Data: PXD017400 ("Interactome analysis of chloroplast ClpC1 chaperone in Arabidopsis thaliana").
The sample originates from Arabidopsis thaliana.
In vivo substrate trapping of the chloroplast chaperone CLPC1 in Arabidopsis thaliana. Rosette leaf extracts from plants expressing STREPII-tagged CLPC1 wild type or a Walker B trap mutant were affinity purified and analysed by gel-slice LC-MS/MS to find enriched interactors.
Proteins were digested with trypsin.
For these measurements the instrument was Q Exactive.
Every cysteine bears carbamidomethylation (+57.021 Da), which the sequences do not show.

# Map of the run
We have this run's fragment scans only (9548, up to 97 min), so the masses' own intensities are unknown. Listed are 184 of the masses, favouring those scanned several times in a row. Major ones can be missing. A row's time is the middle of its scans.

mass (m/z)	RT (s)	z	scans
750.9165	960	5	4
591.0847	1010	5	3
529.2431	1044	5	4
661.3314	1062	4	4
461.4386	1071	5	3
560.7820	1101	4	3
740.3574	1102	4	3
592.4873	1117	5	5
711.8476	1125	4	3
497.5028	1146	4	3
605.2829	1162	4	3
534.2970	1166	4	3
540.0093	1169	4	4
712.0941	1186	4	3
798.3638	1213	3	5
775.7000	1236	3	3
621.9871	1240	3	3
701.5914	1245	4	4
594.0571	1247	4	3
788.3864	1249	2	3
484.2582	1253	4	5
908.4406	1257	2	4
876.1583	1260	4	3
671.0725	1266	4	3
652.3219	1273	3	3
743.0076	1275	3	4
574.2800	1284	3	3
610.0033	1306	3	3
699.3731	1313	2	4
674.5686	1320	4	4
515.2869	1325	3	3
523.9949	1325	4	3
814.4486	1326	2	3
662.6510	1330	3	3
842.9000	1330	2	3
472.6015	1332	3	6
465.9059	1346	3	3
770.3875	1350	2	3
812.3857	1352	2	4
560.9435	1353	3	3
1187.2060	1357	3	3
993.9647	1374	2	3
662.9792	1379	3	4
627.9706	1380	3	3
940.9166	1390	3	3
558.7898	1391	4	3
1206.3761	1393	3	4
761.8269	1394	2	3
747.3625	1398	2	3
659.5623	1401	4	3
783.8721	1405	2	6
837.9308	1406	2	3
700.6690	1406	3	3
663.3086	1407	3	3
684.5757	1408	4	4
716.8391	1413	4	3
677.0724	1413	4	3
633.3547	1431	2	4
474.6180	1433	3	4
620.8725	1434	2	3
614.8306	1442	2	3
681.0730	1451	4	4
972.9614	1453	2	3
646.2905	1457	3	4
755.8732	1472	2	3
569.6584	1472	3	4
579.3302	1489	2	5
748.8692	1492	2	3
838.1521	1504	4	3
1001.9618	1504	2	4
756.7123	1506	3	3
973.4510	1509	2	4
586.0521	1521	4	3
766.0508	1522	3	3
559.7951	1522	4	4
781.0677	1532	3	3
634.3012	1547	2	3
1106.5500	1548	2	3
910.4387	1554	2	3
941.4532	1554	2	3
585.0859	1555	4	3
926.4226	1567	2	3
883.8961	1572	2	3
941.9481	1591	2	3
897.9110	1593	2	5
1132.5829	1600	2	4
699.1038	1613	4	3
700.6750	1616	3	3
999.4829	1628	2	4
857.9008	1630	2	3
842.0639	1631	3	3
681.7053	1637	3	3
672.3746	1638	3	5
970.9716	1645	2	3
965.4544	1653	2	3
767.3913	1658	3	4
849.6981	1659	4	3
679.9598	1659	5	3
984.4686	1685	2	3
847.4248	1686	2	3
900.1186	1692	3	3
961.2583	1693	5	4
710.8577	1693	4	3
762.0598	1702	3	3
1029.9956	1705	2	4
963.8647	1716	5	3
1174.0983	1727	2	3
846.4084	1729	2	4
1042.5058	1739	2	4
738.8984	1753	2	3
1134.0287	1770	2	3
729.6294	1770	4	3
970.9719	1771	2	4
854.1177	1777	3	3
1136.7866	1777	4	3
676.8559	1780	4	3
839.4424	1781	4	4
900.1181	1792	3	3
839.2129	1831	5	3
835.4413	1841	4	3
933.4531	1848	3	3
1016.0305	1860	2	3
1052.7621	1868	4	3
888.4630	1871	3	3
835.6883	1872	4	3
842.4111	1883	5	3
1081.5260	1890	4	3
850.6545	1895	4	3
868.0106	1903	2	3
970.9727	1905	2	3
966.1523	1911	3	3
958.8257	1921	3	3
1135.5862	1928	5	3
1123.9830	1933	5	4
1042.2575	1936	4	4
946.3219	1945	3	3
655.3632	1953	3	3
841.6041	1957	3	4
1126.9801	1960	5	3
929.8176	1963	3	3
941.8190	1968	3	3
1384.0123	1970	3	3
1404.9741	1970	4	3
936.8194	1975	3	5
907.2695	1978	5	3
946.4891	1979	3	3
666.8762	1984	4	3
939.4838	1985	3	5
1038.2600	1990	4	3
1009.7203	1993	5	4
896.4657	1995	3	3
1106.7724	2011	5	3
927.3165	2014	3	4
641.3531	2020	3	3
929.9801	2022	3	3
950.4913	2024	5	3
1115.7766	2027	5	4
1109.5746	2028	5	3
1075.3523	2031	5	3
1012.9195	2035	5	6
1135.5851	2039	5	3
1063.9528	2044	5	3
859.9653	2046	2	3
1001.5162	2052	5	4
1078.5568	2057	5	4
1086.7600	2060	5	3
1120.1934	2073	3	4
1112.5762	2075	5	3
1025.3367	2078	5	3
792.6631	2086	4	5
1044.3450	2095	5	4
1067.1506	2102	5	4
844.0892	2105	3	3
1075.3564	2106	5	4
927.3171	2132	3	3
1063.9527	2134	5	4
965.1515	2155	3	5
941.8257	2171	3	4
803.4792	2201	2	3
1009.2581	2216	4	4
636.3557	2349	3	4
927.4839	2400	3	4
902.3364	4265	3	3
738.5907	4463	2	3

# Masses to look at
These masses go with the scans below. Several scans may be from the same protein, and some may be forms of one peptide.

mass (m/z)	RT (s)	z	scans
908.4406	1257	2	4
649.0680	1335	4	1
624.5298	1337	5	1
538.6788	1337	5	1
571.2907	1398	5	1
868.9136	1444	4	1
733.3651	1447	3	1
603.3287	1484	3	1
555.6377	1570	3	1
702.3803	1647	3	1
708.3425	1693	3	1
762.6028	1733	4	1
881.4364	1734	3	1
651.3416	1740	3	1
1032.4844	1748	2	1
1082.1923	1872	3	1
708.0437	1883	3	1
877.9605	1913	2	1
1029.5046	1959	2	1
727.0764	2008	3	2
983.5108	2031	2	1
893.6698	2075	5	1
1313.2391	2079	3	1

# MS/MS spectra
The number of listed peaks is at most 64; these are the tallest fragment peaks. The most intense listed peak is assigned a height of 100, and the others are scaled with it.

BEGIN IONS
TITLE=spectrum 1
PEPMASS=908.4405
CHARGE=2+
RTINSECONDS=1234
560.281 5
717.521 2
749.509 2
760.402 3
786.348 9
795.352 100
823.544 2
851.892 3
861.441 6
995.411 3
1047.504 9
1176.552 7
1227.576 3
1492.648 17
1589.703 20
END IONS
Putative IDs:
  ILPGGSDEGETSIEQAGR, 0.90
Protein: Alanine-tRNA ligase, putative (DUF760) (At1g48450, Q9LP80)
Identified fragments:
y16++	795.352
y16	1589.703
y15	1492.648
y16-H2O++	786.348
y10	1047.504
y11	1176.552
y8	861.441
y5	560.281
y7	760.402
y17++	851.892

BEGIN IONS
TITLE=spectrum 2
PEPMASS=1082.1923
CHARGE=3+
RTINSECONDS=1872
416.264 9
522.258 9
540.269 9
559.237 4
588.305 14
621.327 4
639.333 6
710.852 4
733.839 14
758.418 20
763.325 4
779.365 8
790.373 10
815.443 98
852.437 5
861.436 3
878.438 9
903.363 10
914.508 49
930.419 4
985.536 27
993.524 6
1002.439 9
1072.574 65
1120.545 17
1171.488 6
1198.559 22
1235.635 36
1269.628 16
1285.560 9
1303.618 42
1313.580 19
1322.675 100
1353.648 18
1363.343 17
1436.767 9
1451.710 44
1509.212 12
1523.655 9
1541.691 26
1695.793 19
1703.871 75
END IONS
Putative IDs:
  EVDPVVYNMLHEDPGNISYSAVGGLGDQIR, 0.90
Protein: 26S proteasome regulatory subunit S10B homolog B (RPT4B, Q9MAK9) (or a close relative)
Identified fragments:
y13	1322.675
y8	815.443
y17	1703.871
y11	1072.574
y9	914.508
y24++	1303.618
y12	1235.635
y10	985.536
b13	1541.691
y7	758.418
b15	1695.793
y5	588.305
y3	416.264
b5	540.269
b5-H2O	522.258
b13-H2O	1523.655
b6	639.333
y17++	852.437
b6-H2O	621.327

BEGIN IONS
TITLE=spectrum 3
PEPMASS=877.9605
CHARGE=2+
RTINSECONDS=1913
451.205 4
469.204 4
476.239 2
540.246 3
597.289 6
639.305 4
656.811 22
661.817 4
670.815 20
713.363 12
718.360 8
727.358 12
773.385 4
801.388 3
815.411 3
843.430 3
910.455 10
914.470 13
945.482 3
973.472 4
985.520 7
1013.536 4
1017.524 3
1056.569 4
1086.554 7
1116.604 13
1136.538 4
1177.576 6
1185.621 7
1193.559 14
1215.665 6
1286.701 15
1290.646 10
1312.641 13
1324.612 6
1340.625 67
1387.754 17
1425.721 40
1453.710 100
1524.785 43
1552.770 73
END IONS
Putative IDs:
  YGFTAVDRPEGFLVLA, 0.99
Protein: Protein ADP-ribosyltransferase PARP3 (PARP3, Q9FK91)
Identified fragments:
b13	1453.710
b14	1552.770
b12	1340.625
a14	1524.785
a13	1425.721
b12++	670.815
y13	1387.754
y12	1286.701
b11	1193.559
y10	1116.604
b13++	727.358
b8	910.455
b13-H2O++	718.360
y11	1215.665
b11++	597.289
b10	1136.538
b4	469.204
b4-H2O	451.205
b6	639.305
b12-H2O++	661.817
b5	540.246

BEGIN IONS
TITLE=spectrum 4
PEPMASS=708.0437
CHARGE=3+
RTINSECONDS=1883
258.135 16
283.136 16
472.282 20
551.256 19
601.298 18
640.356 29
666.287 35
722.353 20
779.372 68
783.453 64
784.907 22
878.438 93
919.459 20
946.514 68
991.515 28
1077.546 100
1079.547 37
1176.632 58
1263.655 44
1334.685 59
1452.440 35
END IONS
Putative IDs:
  LGVGQVYAASVMYGYFLKR, 0.90
Protein: Alanine-tRNA ligase, putative (DUF760) (At1g48450, Q9LP80)
Identified fragments:
y8	1077.546
b10	946.514
y6	783.453
y11	1334.685
y9	1176.632
y10	1263.655
y13++	784.907

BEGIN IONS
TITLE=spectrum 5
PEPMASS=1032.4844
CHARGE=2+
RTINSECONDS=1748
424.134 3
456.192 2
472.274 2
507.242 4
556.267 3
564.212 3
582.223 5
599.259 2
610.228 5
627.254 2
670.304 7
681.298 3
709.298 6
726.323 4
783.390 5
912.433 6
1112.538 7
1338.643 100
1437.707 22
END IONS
Putative IDs:
  NGPDGWVPESIEIYSEGSK, 0.90
Protein: Embryo-specific protein ATS3 (ATS3, Q9LYP6)
Identified fragments:
y12	1338.643
y13	1437.707
y6	670.304
y8	912.433
b7-NH3	709.298
b6-NH3	610.228
y7	783.390
b7	726.323
y5	507.242
int(PESIE)	556.267
b6	627.254
int(PDGW)	456.192
a6	599.259

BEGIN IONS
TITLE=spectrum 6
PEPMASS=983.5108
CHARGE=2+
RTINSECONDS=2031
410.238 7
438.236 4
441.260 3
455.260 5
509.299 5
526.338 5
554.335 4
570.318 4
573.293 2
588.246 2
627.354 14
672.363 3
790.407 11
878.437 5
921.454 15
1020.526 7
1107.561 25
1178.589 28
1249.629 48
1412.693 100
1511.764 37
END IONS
Relative to scan 4, the neutral mass is about 156.10 Da lighter. Moved by the same mass: that scan's y6 to 627.354 (y5 here), y8 to 921.454 (y7 here), y9 to 1020.526 (y8 here), y10 to 1107.561 (y9 here), y11 to 1178.589 (y10 here).
Putative IDs:
  LGVGQVYAASVMYGYFLK, 0.99
Protein: Alanine-tRNA ligase, putative (DUF760) (At1g48450, Q9LP80)
Identified fragments:
y12	1412.693
y11	1249.629
y13	1511.764
y10	1178.589
y9	1107.561
y7	921.454
y5	627.354
y6	790.407
y8	1020.526
b5	455.260
a6	526.338
b5-NH3	438.236
y4	570.318
b6	554.335

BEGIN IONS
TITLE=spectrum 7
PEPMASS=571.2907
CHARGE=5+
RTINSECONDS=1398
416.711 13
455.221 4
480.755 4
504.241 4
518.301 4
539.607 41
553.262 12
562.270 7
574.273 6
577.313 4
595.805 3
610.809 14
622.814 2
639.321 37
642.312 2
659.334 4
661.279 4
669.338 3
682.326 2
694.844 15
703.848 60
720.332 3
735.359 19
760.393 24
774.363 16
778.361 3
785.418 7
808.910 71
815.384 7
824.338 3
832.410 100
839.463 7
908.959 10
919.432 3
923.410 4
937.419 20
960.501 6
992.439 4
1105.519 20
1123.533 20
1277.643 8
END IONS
Putative IDs:
  LSKDQSDYVSIPIEGPYKPPHYRY, 0.99
Protein: Adenosylhomocysteinase 1 (SAHH1, O23255)
Identified fragments:
y6	832.410
y13++	808.910
y11++	703.848
y13+++	539.607
y10++	639.321
y12++	760.393
b8	937.419
b10-H2O	1105.519
b10	1123.533
y5	735.359
b7	774.363
y11-H2O++	694.844
y9++	610.809
y6++	416.711
b10-H2O++	553.262
y15++	908.959
y10	1277.643
b10++	562.270
y6-NH3	815.384
y7	960.501
b6	659.334
y7++	480.755
y14+++	577.313
b8-H2O	919.432
b6-NH3	642.312

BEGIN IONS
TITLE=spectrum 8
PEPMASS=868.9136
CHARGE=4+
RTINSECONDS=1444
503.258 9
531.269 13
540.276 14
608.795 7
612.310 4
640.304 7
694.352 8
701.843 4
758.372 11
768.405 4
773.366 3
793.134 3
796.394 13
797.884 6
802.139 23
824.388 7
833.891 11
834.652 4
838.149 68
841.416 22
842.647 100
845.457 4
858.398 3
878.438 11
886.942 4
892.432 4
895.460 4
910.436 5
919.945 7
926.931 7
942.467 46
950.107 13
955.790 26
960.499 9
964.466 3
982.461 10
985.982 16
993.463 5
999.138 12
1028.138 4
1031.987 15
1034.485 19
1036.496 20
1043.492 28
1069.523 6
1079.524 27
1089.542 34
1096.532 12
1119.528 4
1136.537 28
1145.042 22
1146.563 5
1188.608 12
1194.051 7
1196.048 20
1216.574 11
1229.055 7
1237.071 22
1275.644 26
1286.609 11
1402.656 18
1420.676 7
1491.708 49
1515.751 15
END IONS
Putative IDs:
  YPIEHGIVNNWDDM[+15.9949]EKIWHHTFYNELR, 0.90
Protein: Actin-1 (ACT1, P0CJ46) (or a close relative)
Identified fragments:
y7	942.467
y8	1079.524
y6	841.416
y10	1402.656
y11	1515.751
y8++	540.276
y8-H2O++	531.269
y11++	758.372
y9	1216.574
y13-NH3++	878.438
b4	503.258
y5	694.352
y9++	608.795
b5	640.304
y6-NH3	824.388
b12-H2O	1420.676
y10++	701.843
a5	612.310
y13++	886.942

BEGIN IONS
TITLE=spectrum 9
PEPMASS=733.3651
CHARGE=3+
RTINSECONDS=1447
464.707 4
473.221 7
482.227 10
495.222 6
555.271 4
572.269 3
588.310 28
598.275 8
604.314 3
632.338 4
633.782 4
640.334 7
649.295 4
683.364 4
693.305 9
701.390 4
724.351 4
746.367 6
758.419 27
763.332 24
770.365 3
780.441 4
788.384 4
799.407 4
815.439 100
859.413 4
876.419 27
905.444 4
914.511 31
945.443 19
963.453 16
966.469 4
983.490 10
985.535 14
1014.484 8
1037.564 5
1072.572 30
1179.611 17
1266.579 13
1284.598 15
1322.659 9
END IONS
Relative to scan 2, the neutral mass is about 1046.48 Da lighter. Recurring here: that scan's y5, y7, y8, y9, y10, y11 and y13.
Putative IDs:
  LHEDPGNISYSAVGGLGDQIR, 0.99
Protein: 26S proteasome regulatory subunit S10B homolog B (RPT4B, Q9MAK9) (or a close relative)
Identified fragments:
y8	815.439
y9	914.511
y11	1072.572
y5	588.310
b8	876.419
y7	758.419
b7	763.332
b9-H2O	945.443
b9	963.453
b12	1284.598
y10	985.535
b12-H2O	1266.579
b9++	482.227
y13	1322.659
b11-H2O++	598.275
b9-H2O++	473.221
b4	495.222
y6	701.390
b12-H2O++	633.782
b6	649.295

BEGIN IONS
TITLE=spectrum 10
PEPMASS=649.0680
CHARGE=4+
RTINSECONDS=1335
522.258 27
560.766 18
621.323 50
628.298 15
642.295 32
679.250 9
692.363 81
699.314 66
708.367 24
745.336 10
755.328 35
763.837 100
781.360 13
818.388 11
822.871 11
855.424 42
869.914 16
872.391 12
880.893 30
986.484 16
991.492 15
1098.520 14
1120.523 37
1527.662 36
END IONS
Putative IDs:
  LVPSEHKDSPLEYNEYAVYDPK, 0.60
Protein: Protein ADP-ribosyltransferase PARP3 (PARP3, Q9FK91), if the peptide is right
Identified fragments:
y6	692.363
y5	621.323
y7	855.424
y4	522.258
b15++	869.914
y9	1098.520

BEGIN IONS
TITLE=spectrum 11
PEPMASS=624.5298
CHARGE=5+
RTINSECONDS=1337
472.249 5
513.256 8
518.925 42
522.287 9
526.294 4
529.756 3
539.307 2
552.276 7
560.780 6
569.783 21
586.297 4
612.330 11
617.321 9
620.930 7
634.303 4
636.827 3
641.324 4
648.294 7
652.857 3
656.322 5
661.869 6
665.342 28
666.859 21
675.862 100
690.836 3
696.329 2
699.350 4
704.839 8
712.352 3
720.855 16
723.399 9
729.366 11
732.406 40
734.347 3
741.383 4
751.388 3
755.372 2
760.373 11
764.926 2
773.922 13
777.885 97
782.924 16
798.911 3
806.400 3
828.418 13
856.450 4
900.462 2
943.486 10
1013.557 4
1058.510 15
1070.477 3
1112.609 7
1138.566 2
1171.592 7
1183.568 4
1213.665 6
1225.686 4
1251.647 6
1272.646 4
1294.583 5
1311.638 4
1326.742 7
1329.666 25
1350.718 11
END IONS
Putative IDs:
  HTEALFGRPEIVITPQGTIDSSKDEHIK, 0.99
Protein: Alanine-tRNA ligase, putative (DUF760) (At1g48450, Q9LP80)
Identified fragments:
b12++	675.862
y14++	777.885
y14+++	518.925
b13++	732.406
y12++	665.342
y12	1329.666
b12-H2O++	666.859
b10++	569.783
y13-NH3++	720.855
b14++	782.924
y9	1058.510
b14-H2O++	773.922
y15++	828.418
y13++	729.366
b12	1350.718
y8	943.486
b11-H2O++	617.321
b13-H2O++	723.399
b14+++	522.287
y10	1171.592
b5	552.276
p-H2O^5	620.930
b10-H2O++	560.780
b11	1251.647
y12-H2O++	656.322
y8++	472.249
y4	526.294
y5	641.324
b6	699.350
y7	856.450
y11	1272.646
y12-H2O	1311.638
y10++	586.297
y9++	529.756
y11++	636.827
b10	1138.566

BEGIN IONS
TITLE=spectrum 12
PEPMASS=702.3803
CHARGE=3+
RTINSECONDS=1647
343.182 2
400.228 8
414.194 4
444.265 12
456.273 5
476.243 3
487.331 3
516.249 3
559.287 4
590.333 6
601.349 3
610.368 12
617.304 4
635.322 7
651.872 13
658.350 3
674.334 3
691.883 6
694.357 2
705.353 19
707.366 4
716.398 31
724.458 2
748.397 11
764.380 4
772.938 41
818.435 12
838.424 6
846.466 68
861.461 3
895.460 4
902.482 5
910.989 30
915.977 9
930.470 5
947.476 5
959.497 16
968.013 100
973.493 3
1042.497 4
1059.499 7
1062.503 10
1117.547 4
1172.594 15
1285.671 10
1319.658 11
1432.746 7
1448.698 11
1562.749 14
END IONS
Putative IDs:
  AVNEFLETQRESITNIIK, 0.90
Protein: Trigger factor-like protein TIG, Chloroplastic (TIG, Q8S9L5)
Identified fragments:
y16++	968.013
y14++	846.466
y13++	772.938
y12++	716.398
y15++	910.989
y16-NH3++	959.497
y11++	651.872
y15-NH3++	902.482
b4	414.194
y10++	601.349
y4	487.331

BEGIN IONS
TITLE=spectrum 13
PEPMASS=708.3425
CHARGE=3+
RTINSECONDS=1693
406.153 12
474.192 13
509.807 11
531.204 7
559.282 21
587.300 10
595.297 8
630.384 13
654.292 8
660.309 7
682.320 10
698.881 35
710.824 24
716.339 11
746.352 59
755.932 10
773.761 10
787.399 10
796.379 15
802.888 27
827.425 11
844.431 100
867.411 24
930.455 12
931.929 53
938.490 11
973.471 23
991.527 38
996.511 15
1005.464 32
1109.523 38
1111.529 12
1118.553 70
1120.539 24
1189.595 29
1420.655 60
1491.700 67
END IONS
Putative IDs:
  LFEEIAGNEFEPWEREK, 0.99
Protein: Protein ADP-ribosyltransferase PARP3 (PARP3, Q9FK91)
Identified fragments:
y6	844.431
y12	1491.700
y11	1420.655
y12++	746.352
y15++	931.929
y16++	1005.464
y13++	802.888
y14++	867.411
y8	1120.539
y11++	710.824
y7	973.471
y10++	682.320

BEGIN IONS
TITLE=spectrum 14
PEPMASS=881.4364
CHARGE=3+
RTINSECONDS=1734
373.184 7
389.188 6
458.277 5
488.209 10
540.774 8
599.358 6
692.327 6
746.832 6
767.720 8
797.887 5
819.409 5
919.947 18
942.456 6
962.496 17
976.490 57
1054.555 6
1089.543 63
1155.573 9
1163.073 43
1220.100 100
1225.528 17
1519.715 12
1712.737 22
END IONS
Putative IDs: no confident match

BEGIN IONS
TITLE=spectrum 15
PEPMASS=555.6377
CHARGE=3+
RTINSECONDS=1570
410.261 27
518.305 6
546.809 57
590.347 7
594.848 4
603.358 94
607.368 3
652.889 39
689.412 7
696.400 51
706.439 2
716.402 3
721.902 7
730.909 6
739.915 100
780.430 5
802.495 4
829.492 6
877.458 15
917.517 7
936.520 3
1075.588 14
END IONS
Putative IDs:
  DASSVLGTDIVLYRR, 0.99
Protein: Alanine-tRNA ligase, putative (DUF760) (At1g48450, Q9LP80)
Identified fragments:
y13++	739.915
y10++	603.358
y9++	546.809
y12++	696.400
y11++	652.889
y6++	410.261
y9-NH3	1075.588
y5-NH3	689.412
y7-NH3	917.517
y4-NH3	590.347
y13-H2O++	730.909
y8++	518.305
y10-NH3++	594.848
y6-NH3	802.495
y4	607.368
y5	706.439

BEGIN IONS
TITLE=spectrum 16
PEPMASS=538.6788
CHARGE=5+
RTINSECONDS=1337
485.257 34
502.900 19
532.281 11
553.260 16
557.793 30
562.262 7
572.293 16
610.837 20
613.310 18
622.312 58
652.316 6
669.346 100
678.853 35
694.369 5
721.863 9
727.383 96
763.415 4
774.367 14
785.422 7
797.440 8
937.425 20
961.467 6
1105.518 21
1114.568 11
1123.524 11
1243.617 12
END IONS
Against scan 7, the neutral mass is about 163.06 Da lighter. Shared peaks include that scan's b7, b8, b10 and b10++. Shifted by that mass, divided by the ion's charge: that scan's y6 to 669.346 (y5 here), y7 to 797.440 (y6 here), y10 to 1114.568 (y9 here), y10++ to 557.793 (y9++ here), y11++ to 622.312 (y10++ here).
Putative IDs:
  LSKDQSDYVSIPIEGPYKPPHYR, 0.90
Protein: Adenosylhomocysteinase 1 (SAHH1, O23255)
Identified fragments:
y5	669.346
y12++	727.383
y10++	622.312
y11++	678.853
y12+++	485.257
y9++	557.793
b10-H2O	1105.518
b8	937.425
y10-H2O++	613.310
b10-H2O++	553.260
b7	774.367
y10	1243.617
b10	1123.524
y9	1114.568
y6	797.440
b10++	562.262
y5-NH3	652.316

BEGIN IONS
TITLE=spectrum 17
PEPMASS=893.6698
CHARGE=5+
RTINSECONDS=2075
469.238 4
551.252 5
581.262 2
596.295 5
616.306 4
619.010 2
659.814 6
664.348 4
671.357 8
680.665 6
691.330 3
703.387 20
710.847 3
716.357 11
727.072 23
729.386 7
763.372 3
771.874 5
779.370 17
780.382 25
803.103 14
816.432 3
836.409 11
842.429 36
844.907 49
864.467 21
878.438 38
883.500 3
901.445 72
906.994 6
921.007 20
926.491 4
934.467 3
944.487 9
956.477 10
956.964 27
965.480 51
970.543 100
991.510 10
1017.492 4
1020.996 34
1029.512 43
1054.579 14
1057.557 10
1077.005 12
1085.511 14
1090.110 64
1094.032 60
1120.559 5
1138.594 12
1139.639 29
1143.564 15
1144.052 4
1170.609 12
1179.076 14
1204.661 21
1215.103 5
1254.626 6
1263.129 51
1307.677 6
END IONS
Putative IDs:
  SPVGQFLSQILVSHPHLVPAAVEQQLEQLQIDRDAEEQSK, 0.99
Protein: Alanine-tRNA ligase, putative (DUF760) (At1g48450, Q9LP80)
Identified fragments:
b18++	970.543
y15++	901.445
b21++	1090.110
y18++	1094.032
y16++	965.480
y22++	1263.129
y14++	844.907
y17++	1029.512
y22+++	842.429
y17-NH3++	1020.996
b22++	1139.639
y16-NH3++	956.964
y13++	780.382
b21+++	727.072
b16++	864.467
b20+++	703.387
b17++	921.007
y19++	1143.564
b23+++	803.103
b20++	1054.579
y18-NH3++	1085.511
y20++	1179.076
y14-NH3++	836.409
y12++	716.357
y16-H2O++	956.477
b10	1057.557
b9	944.487
b7	729.386
y22-NH3++	1254.626
y11++	659.814
y13-NH3++	771.874
b9-H2O	926.491
b6	616.306
b5	469.238
y6	691.330
b8	816.432

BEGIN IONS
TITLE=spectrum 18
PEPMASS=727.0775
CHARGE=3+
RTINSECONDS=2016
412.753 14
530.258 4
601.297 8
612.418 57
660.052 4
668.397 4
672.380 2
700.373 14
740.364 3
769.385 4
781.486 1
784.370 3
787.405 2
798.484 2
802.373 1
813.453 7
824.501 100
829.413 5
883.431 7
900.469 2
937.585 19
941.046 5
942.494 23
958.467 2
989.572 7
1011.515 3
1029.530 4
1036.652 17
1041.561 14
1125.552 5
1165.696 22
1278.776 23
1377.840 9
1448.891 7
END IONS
Putative IDs:
  GGSPGDLFAVIEVIPDPVLKR, 0.99
Protein: Uncharacterized protein (C24_LOCUS20762, A0A5S9Y0X2)
Identified fragments:
y7	824.501
y5	612.418
y11	1278.776
y10	1165.696
y8	937.585
y9	1036.652
y7++	412.753
y12	1377.840
int(PGDLFA)	601.297
b10-H2O	883.431
y18++	989.572
y13	1448.891
b12-H2O	1125.552
y17++	941.046
y18+++	660.052
int(PGDLF)	530.258
b9-H2O	784.370
y14++	798.484
b9	802.373

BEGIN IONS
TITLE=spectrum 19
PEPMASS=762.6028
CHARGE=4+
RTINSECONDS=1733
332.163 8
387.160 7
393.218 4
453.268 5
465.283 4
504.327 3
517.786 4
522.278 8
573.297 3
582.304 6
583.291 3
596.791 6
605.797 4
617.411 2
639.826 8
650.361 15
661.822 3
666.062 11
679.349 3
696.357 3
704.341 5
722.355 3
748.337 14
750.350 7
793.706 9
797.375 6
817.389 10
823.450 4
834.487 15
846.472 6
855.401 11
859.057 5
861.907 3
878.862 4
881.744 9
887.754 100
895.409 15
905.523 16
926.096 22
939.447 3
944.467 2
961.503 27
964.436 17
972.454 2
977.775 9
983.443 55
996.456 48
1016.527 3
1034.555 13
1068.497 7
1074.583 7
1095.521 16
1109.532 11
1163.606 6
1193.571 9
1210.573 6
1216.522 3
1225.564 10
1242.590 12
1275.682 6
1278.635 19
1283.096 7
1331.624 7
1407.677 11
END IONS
Putative IDs:
  VGDDPNAEERLEEWEDEEAAIKEFAR, 0.99
Protein: Protein ADP-ribosyltransferase PARP3 (PARP3, Q9FK91)
Identified fragments:
y22+++	887.754
y25+++	983.443
y23+++	926.096
y11	1278.635
y24+++	964.436
y8	905.523
y7	834.487
y5	650.361
y9	1034.555
y21+++	855.401
y12	1407.677
y20++	1225.564
y20+++	817.389
y19+++	793.706
y11++	639.826
y10	1163.606
y10++	582.304
y13++	797.375
y12++	704.341
y8++	453.268
y9++	517.786
y3	393.218
y10-H2O++	573.297
y14++	861.907

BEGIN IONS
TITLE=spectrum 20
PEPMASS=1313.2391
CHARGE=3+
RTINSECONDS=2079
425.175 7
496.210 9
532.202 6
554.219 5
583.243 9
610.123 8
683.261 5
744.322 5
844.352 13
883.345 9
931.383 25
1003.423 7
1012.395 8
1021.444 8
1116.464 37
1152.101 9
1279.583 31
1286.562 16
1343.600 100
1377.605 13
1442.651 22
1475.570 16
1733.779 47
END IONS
Putative IDs:
  NFYEEAEETYQAVSSNQDVGSFVGGINASGGFSSDM[+15.9949]K, 0.90
Protein: Alanine-tRNA ligase, putative (DUF760) (At1g48450, Q9LP80)
Identified fragments:
y14	1343.600
y18	1733.779
y11	1116.464
y14-CH4SO	1279.583
y9	931.383
y15	1442.651
b12	1475.570
y13	1286.562
y8	844.352
y5	583.243
y4	496.210
b7	883.345
b8	1012.395
b3	425.175
b5	683.261
b4	554.219

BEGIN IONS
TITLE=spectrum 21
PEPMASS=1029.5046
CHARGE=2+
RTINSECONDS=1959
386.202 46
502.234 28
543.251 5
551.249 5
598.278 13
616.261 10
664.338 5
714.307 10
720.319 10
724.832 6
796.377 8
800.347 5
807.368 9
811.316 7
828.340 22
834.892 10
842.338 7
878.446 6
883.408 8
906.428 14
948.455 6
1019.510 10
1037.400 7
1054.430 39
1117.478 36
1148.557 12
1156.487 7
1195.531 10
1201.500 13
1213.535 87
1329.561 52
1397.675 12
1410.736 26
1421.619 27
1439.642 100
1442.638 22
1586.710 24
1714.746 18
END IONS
Putative IDs:
  TGQVPDPTSTDNPEFQIVL, 0.90
Protein: Adenosylhomocysteinase 1 (SAHH1, O23255)
Identified fragments:
b14	1439.642
b12	1213.535
b4	386.202
b14-H2O	1421.619
b15	1586.710
b16	1714.746
b6	598.278
b12-H2O	1195.531
b8	796.377
b9	883.408

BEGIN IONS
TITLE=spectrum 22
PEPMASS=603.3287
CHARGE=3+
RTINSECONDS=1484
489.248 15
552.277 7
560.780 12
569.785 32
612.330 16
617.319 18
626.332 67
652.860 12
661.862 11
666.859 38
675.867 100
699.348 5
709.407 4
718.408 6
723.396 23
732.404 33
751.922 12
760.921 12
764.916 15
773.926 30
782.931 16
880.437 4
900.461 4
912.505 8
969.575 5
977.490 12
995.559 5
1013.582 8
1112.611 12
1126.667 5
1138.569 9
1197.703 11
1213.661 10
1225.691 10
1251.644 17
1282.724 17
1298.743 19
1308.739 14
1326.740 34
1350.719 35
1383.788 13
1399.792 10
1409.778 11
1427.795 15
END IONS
Compared with scan 11, this peptide measures about 1310.65 Da lighter. Recurring here: scan 11's b6, b10, b10++, b11, b12, b12++, b13++ and b14++.
Putative IDs:
  HTEALFGRPEIVITPQ, 0.85
Protein: Alanine-tRNA ligase, putative (DUF760) (At1g48450, Q9LP80)
Identified fragments:
b12++	675.867
b11++	626.332
b12-H2O++	666.859
b12	1350.719
b13++	732.404
b10++	569.785
b14-H2O++	773.926
b13-H2O++	723.396
b11-H2O++	617.319
b11	1251.644
b14++	782.931
b10-H2O++	560.780
b10	1138.569
b5	552.277
b6	699.348

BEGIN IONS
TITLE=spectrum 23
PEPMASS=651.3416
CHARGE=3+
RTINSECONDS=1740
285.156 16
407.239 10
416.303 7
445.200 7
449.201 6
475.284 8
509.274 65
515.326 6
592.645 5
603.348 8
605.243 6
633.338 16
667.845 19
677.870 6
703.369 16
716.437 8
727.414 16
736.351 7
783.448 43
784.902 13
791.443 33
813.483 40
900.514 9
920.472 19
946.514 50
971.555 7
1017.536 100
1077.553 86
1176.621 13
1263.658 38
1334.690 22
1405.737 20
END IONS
Against scan 4, this peptide measures about 170.11 Da lighter. The peaks in common include scan 4's y6, y8, y9, y10, y11 and y13++.
Putative IDs:
  VGQVYAASVMYGYFLKR, 0.99
Protein: Alanine-tRNA ligase, putative (DUF760) (At1g48450, Q9LP80)
Identified fragments:
y8	1077.553
y7	946.514
y6	783.448
y10	1263.658
y11	1334.690
y12	1405.737
y11++	667.845
y12++	703.369
b3	285.156
y13++	784.902
y9	1176.621
y3	416.303
Looks chimeric with: YSGVDTLLEASPLQGATVK (3+), giving y6 603.348, b7 736.351, y8 813.483, y9 900.514, y10 971.555

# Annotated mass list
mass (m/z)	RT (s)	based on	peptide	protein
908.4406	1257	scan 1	ILPGGSDEGETSIEQAGR	Alanine-tRNA ligase, putative (DUF760) (Q9LP80)
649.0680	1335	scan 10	LVPSEHKDSPLEYNEYAVYDPK (uncertain)	PARP3, if the peptide is right
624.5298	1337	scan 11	HTEALFGRPEIVITPQGTIDSSKDEHIK	Alanine-tRNA ligase, putative (DUF760) (Q9LP80)
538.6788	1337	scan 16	LSKDQSDYVSIPIEGPYKPPHYR	SAHH1
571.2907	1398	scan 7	LSKDQSDYVSIPIEGPYKPPHYRY	SAHH1
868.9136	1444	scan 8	YPIEHGIVNNWDDM[+15.9949]EKIWHHTFYNELR	ACT1 (or a close relative)
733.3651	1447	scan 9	LHEDPGNISYSAVGGLGDQIR	RPT4B (or a close relative)
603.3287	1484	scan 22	HTEALFGRPEIVITPQ	Alanine-tRNA ligase, putative (DUF760) (Q9LP80)
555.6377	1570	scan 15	DASSVLGTDIVLYRR	Alanine-tRNA ligase, putative (DUF760) (Q9LP80)
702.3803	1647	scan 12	AVNEFLETQRESITNIIK	TIG
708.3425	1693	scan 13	LFEEIAGNEFEPWEREK	PARP3
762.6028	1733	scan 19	VGDDPNAEERLEEWEDEEAAIKEFAR	PARP3
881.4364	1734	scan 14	unknown	-
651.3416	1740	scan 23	VGQVYAASVMYGYFLKR	Alanine-tRNA ligase, putative (DUF760) (Q9LP80)
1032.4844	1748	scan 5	NGPDGWVPESIEIYSEGSK	ATS3
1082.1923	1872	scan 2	EVDPVVYNMLHEDPGNISYSAVGGLGDQIR	RPT4B (or a close relative)
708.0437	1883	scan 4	LGVGQVYAASVMYGYFLKR	Alanine-tRNA ligase, putative (DUF760) (Q9LP80)
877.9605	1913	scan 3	YGFTAVDRPEGFLVLA	PARP3
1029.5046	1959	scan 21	TGQVPDPTSTDNPEFQIVL	SAHH1
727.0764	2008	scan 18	GGSPGDLFAVIEVIPDPVLKR	Uncharacterized protein (A0A5S9Y0X2)
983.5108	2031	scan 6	LGVGQVYAASVMYGYFLK	Alanine-tRNA ligase, putative (DUF760) (Q9LP80)
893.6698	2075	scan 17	SPVGQFLSQILVSHPHLVPAAVEQQLEQLQIDRDAEEQSK	Alanine-tRNA ligase, putative (DUF760) (Q9LP80)
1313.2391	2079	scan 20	NFYEEAEETYQAVSSNQDVGSFVGGINASGGFSSDM[+15.9949]K	Alanine-tRNA ligase, putative (DUF760) (Q9LP80)

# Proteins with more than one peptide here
- Scans 1, 4, 6, 11, 15, 17, 20, 22 and 23: 9 peptides of Alanine-tRNA ligase, putative (DUF760) (At1g48450, Q9LP80). These scans cover residues 90-144, 237-255, 268-285, 290-326 and 360-387 of its 423 residues.
- Scans 2 and 9: 2 peptides of 26S proteasome regulatory subunit S10B homolog B (RPT4B, Q9MAK9). These scans cover residues 120-149 of its 399 residues. Each could also come from a close relative.
- Scans 3, 13 and 19: 3 peptides of Protein ADP-ribosyltransferase PARP3 (PARP3, Q9FK91). These scans cover residues 371-413 and 698-713 of its 814 residues. Scan 10 may belong here too.
- Scans 7, 16 and 21: 3 peptides of Adenosylhomocysteinase 1 (SAHH1, O23255). These scans cover residues 160-178 and 462-485 of its 485 residues.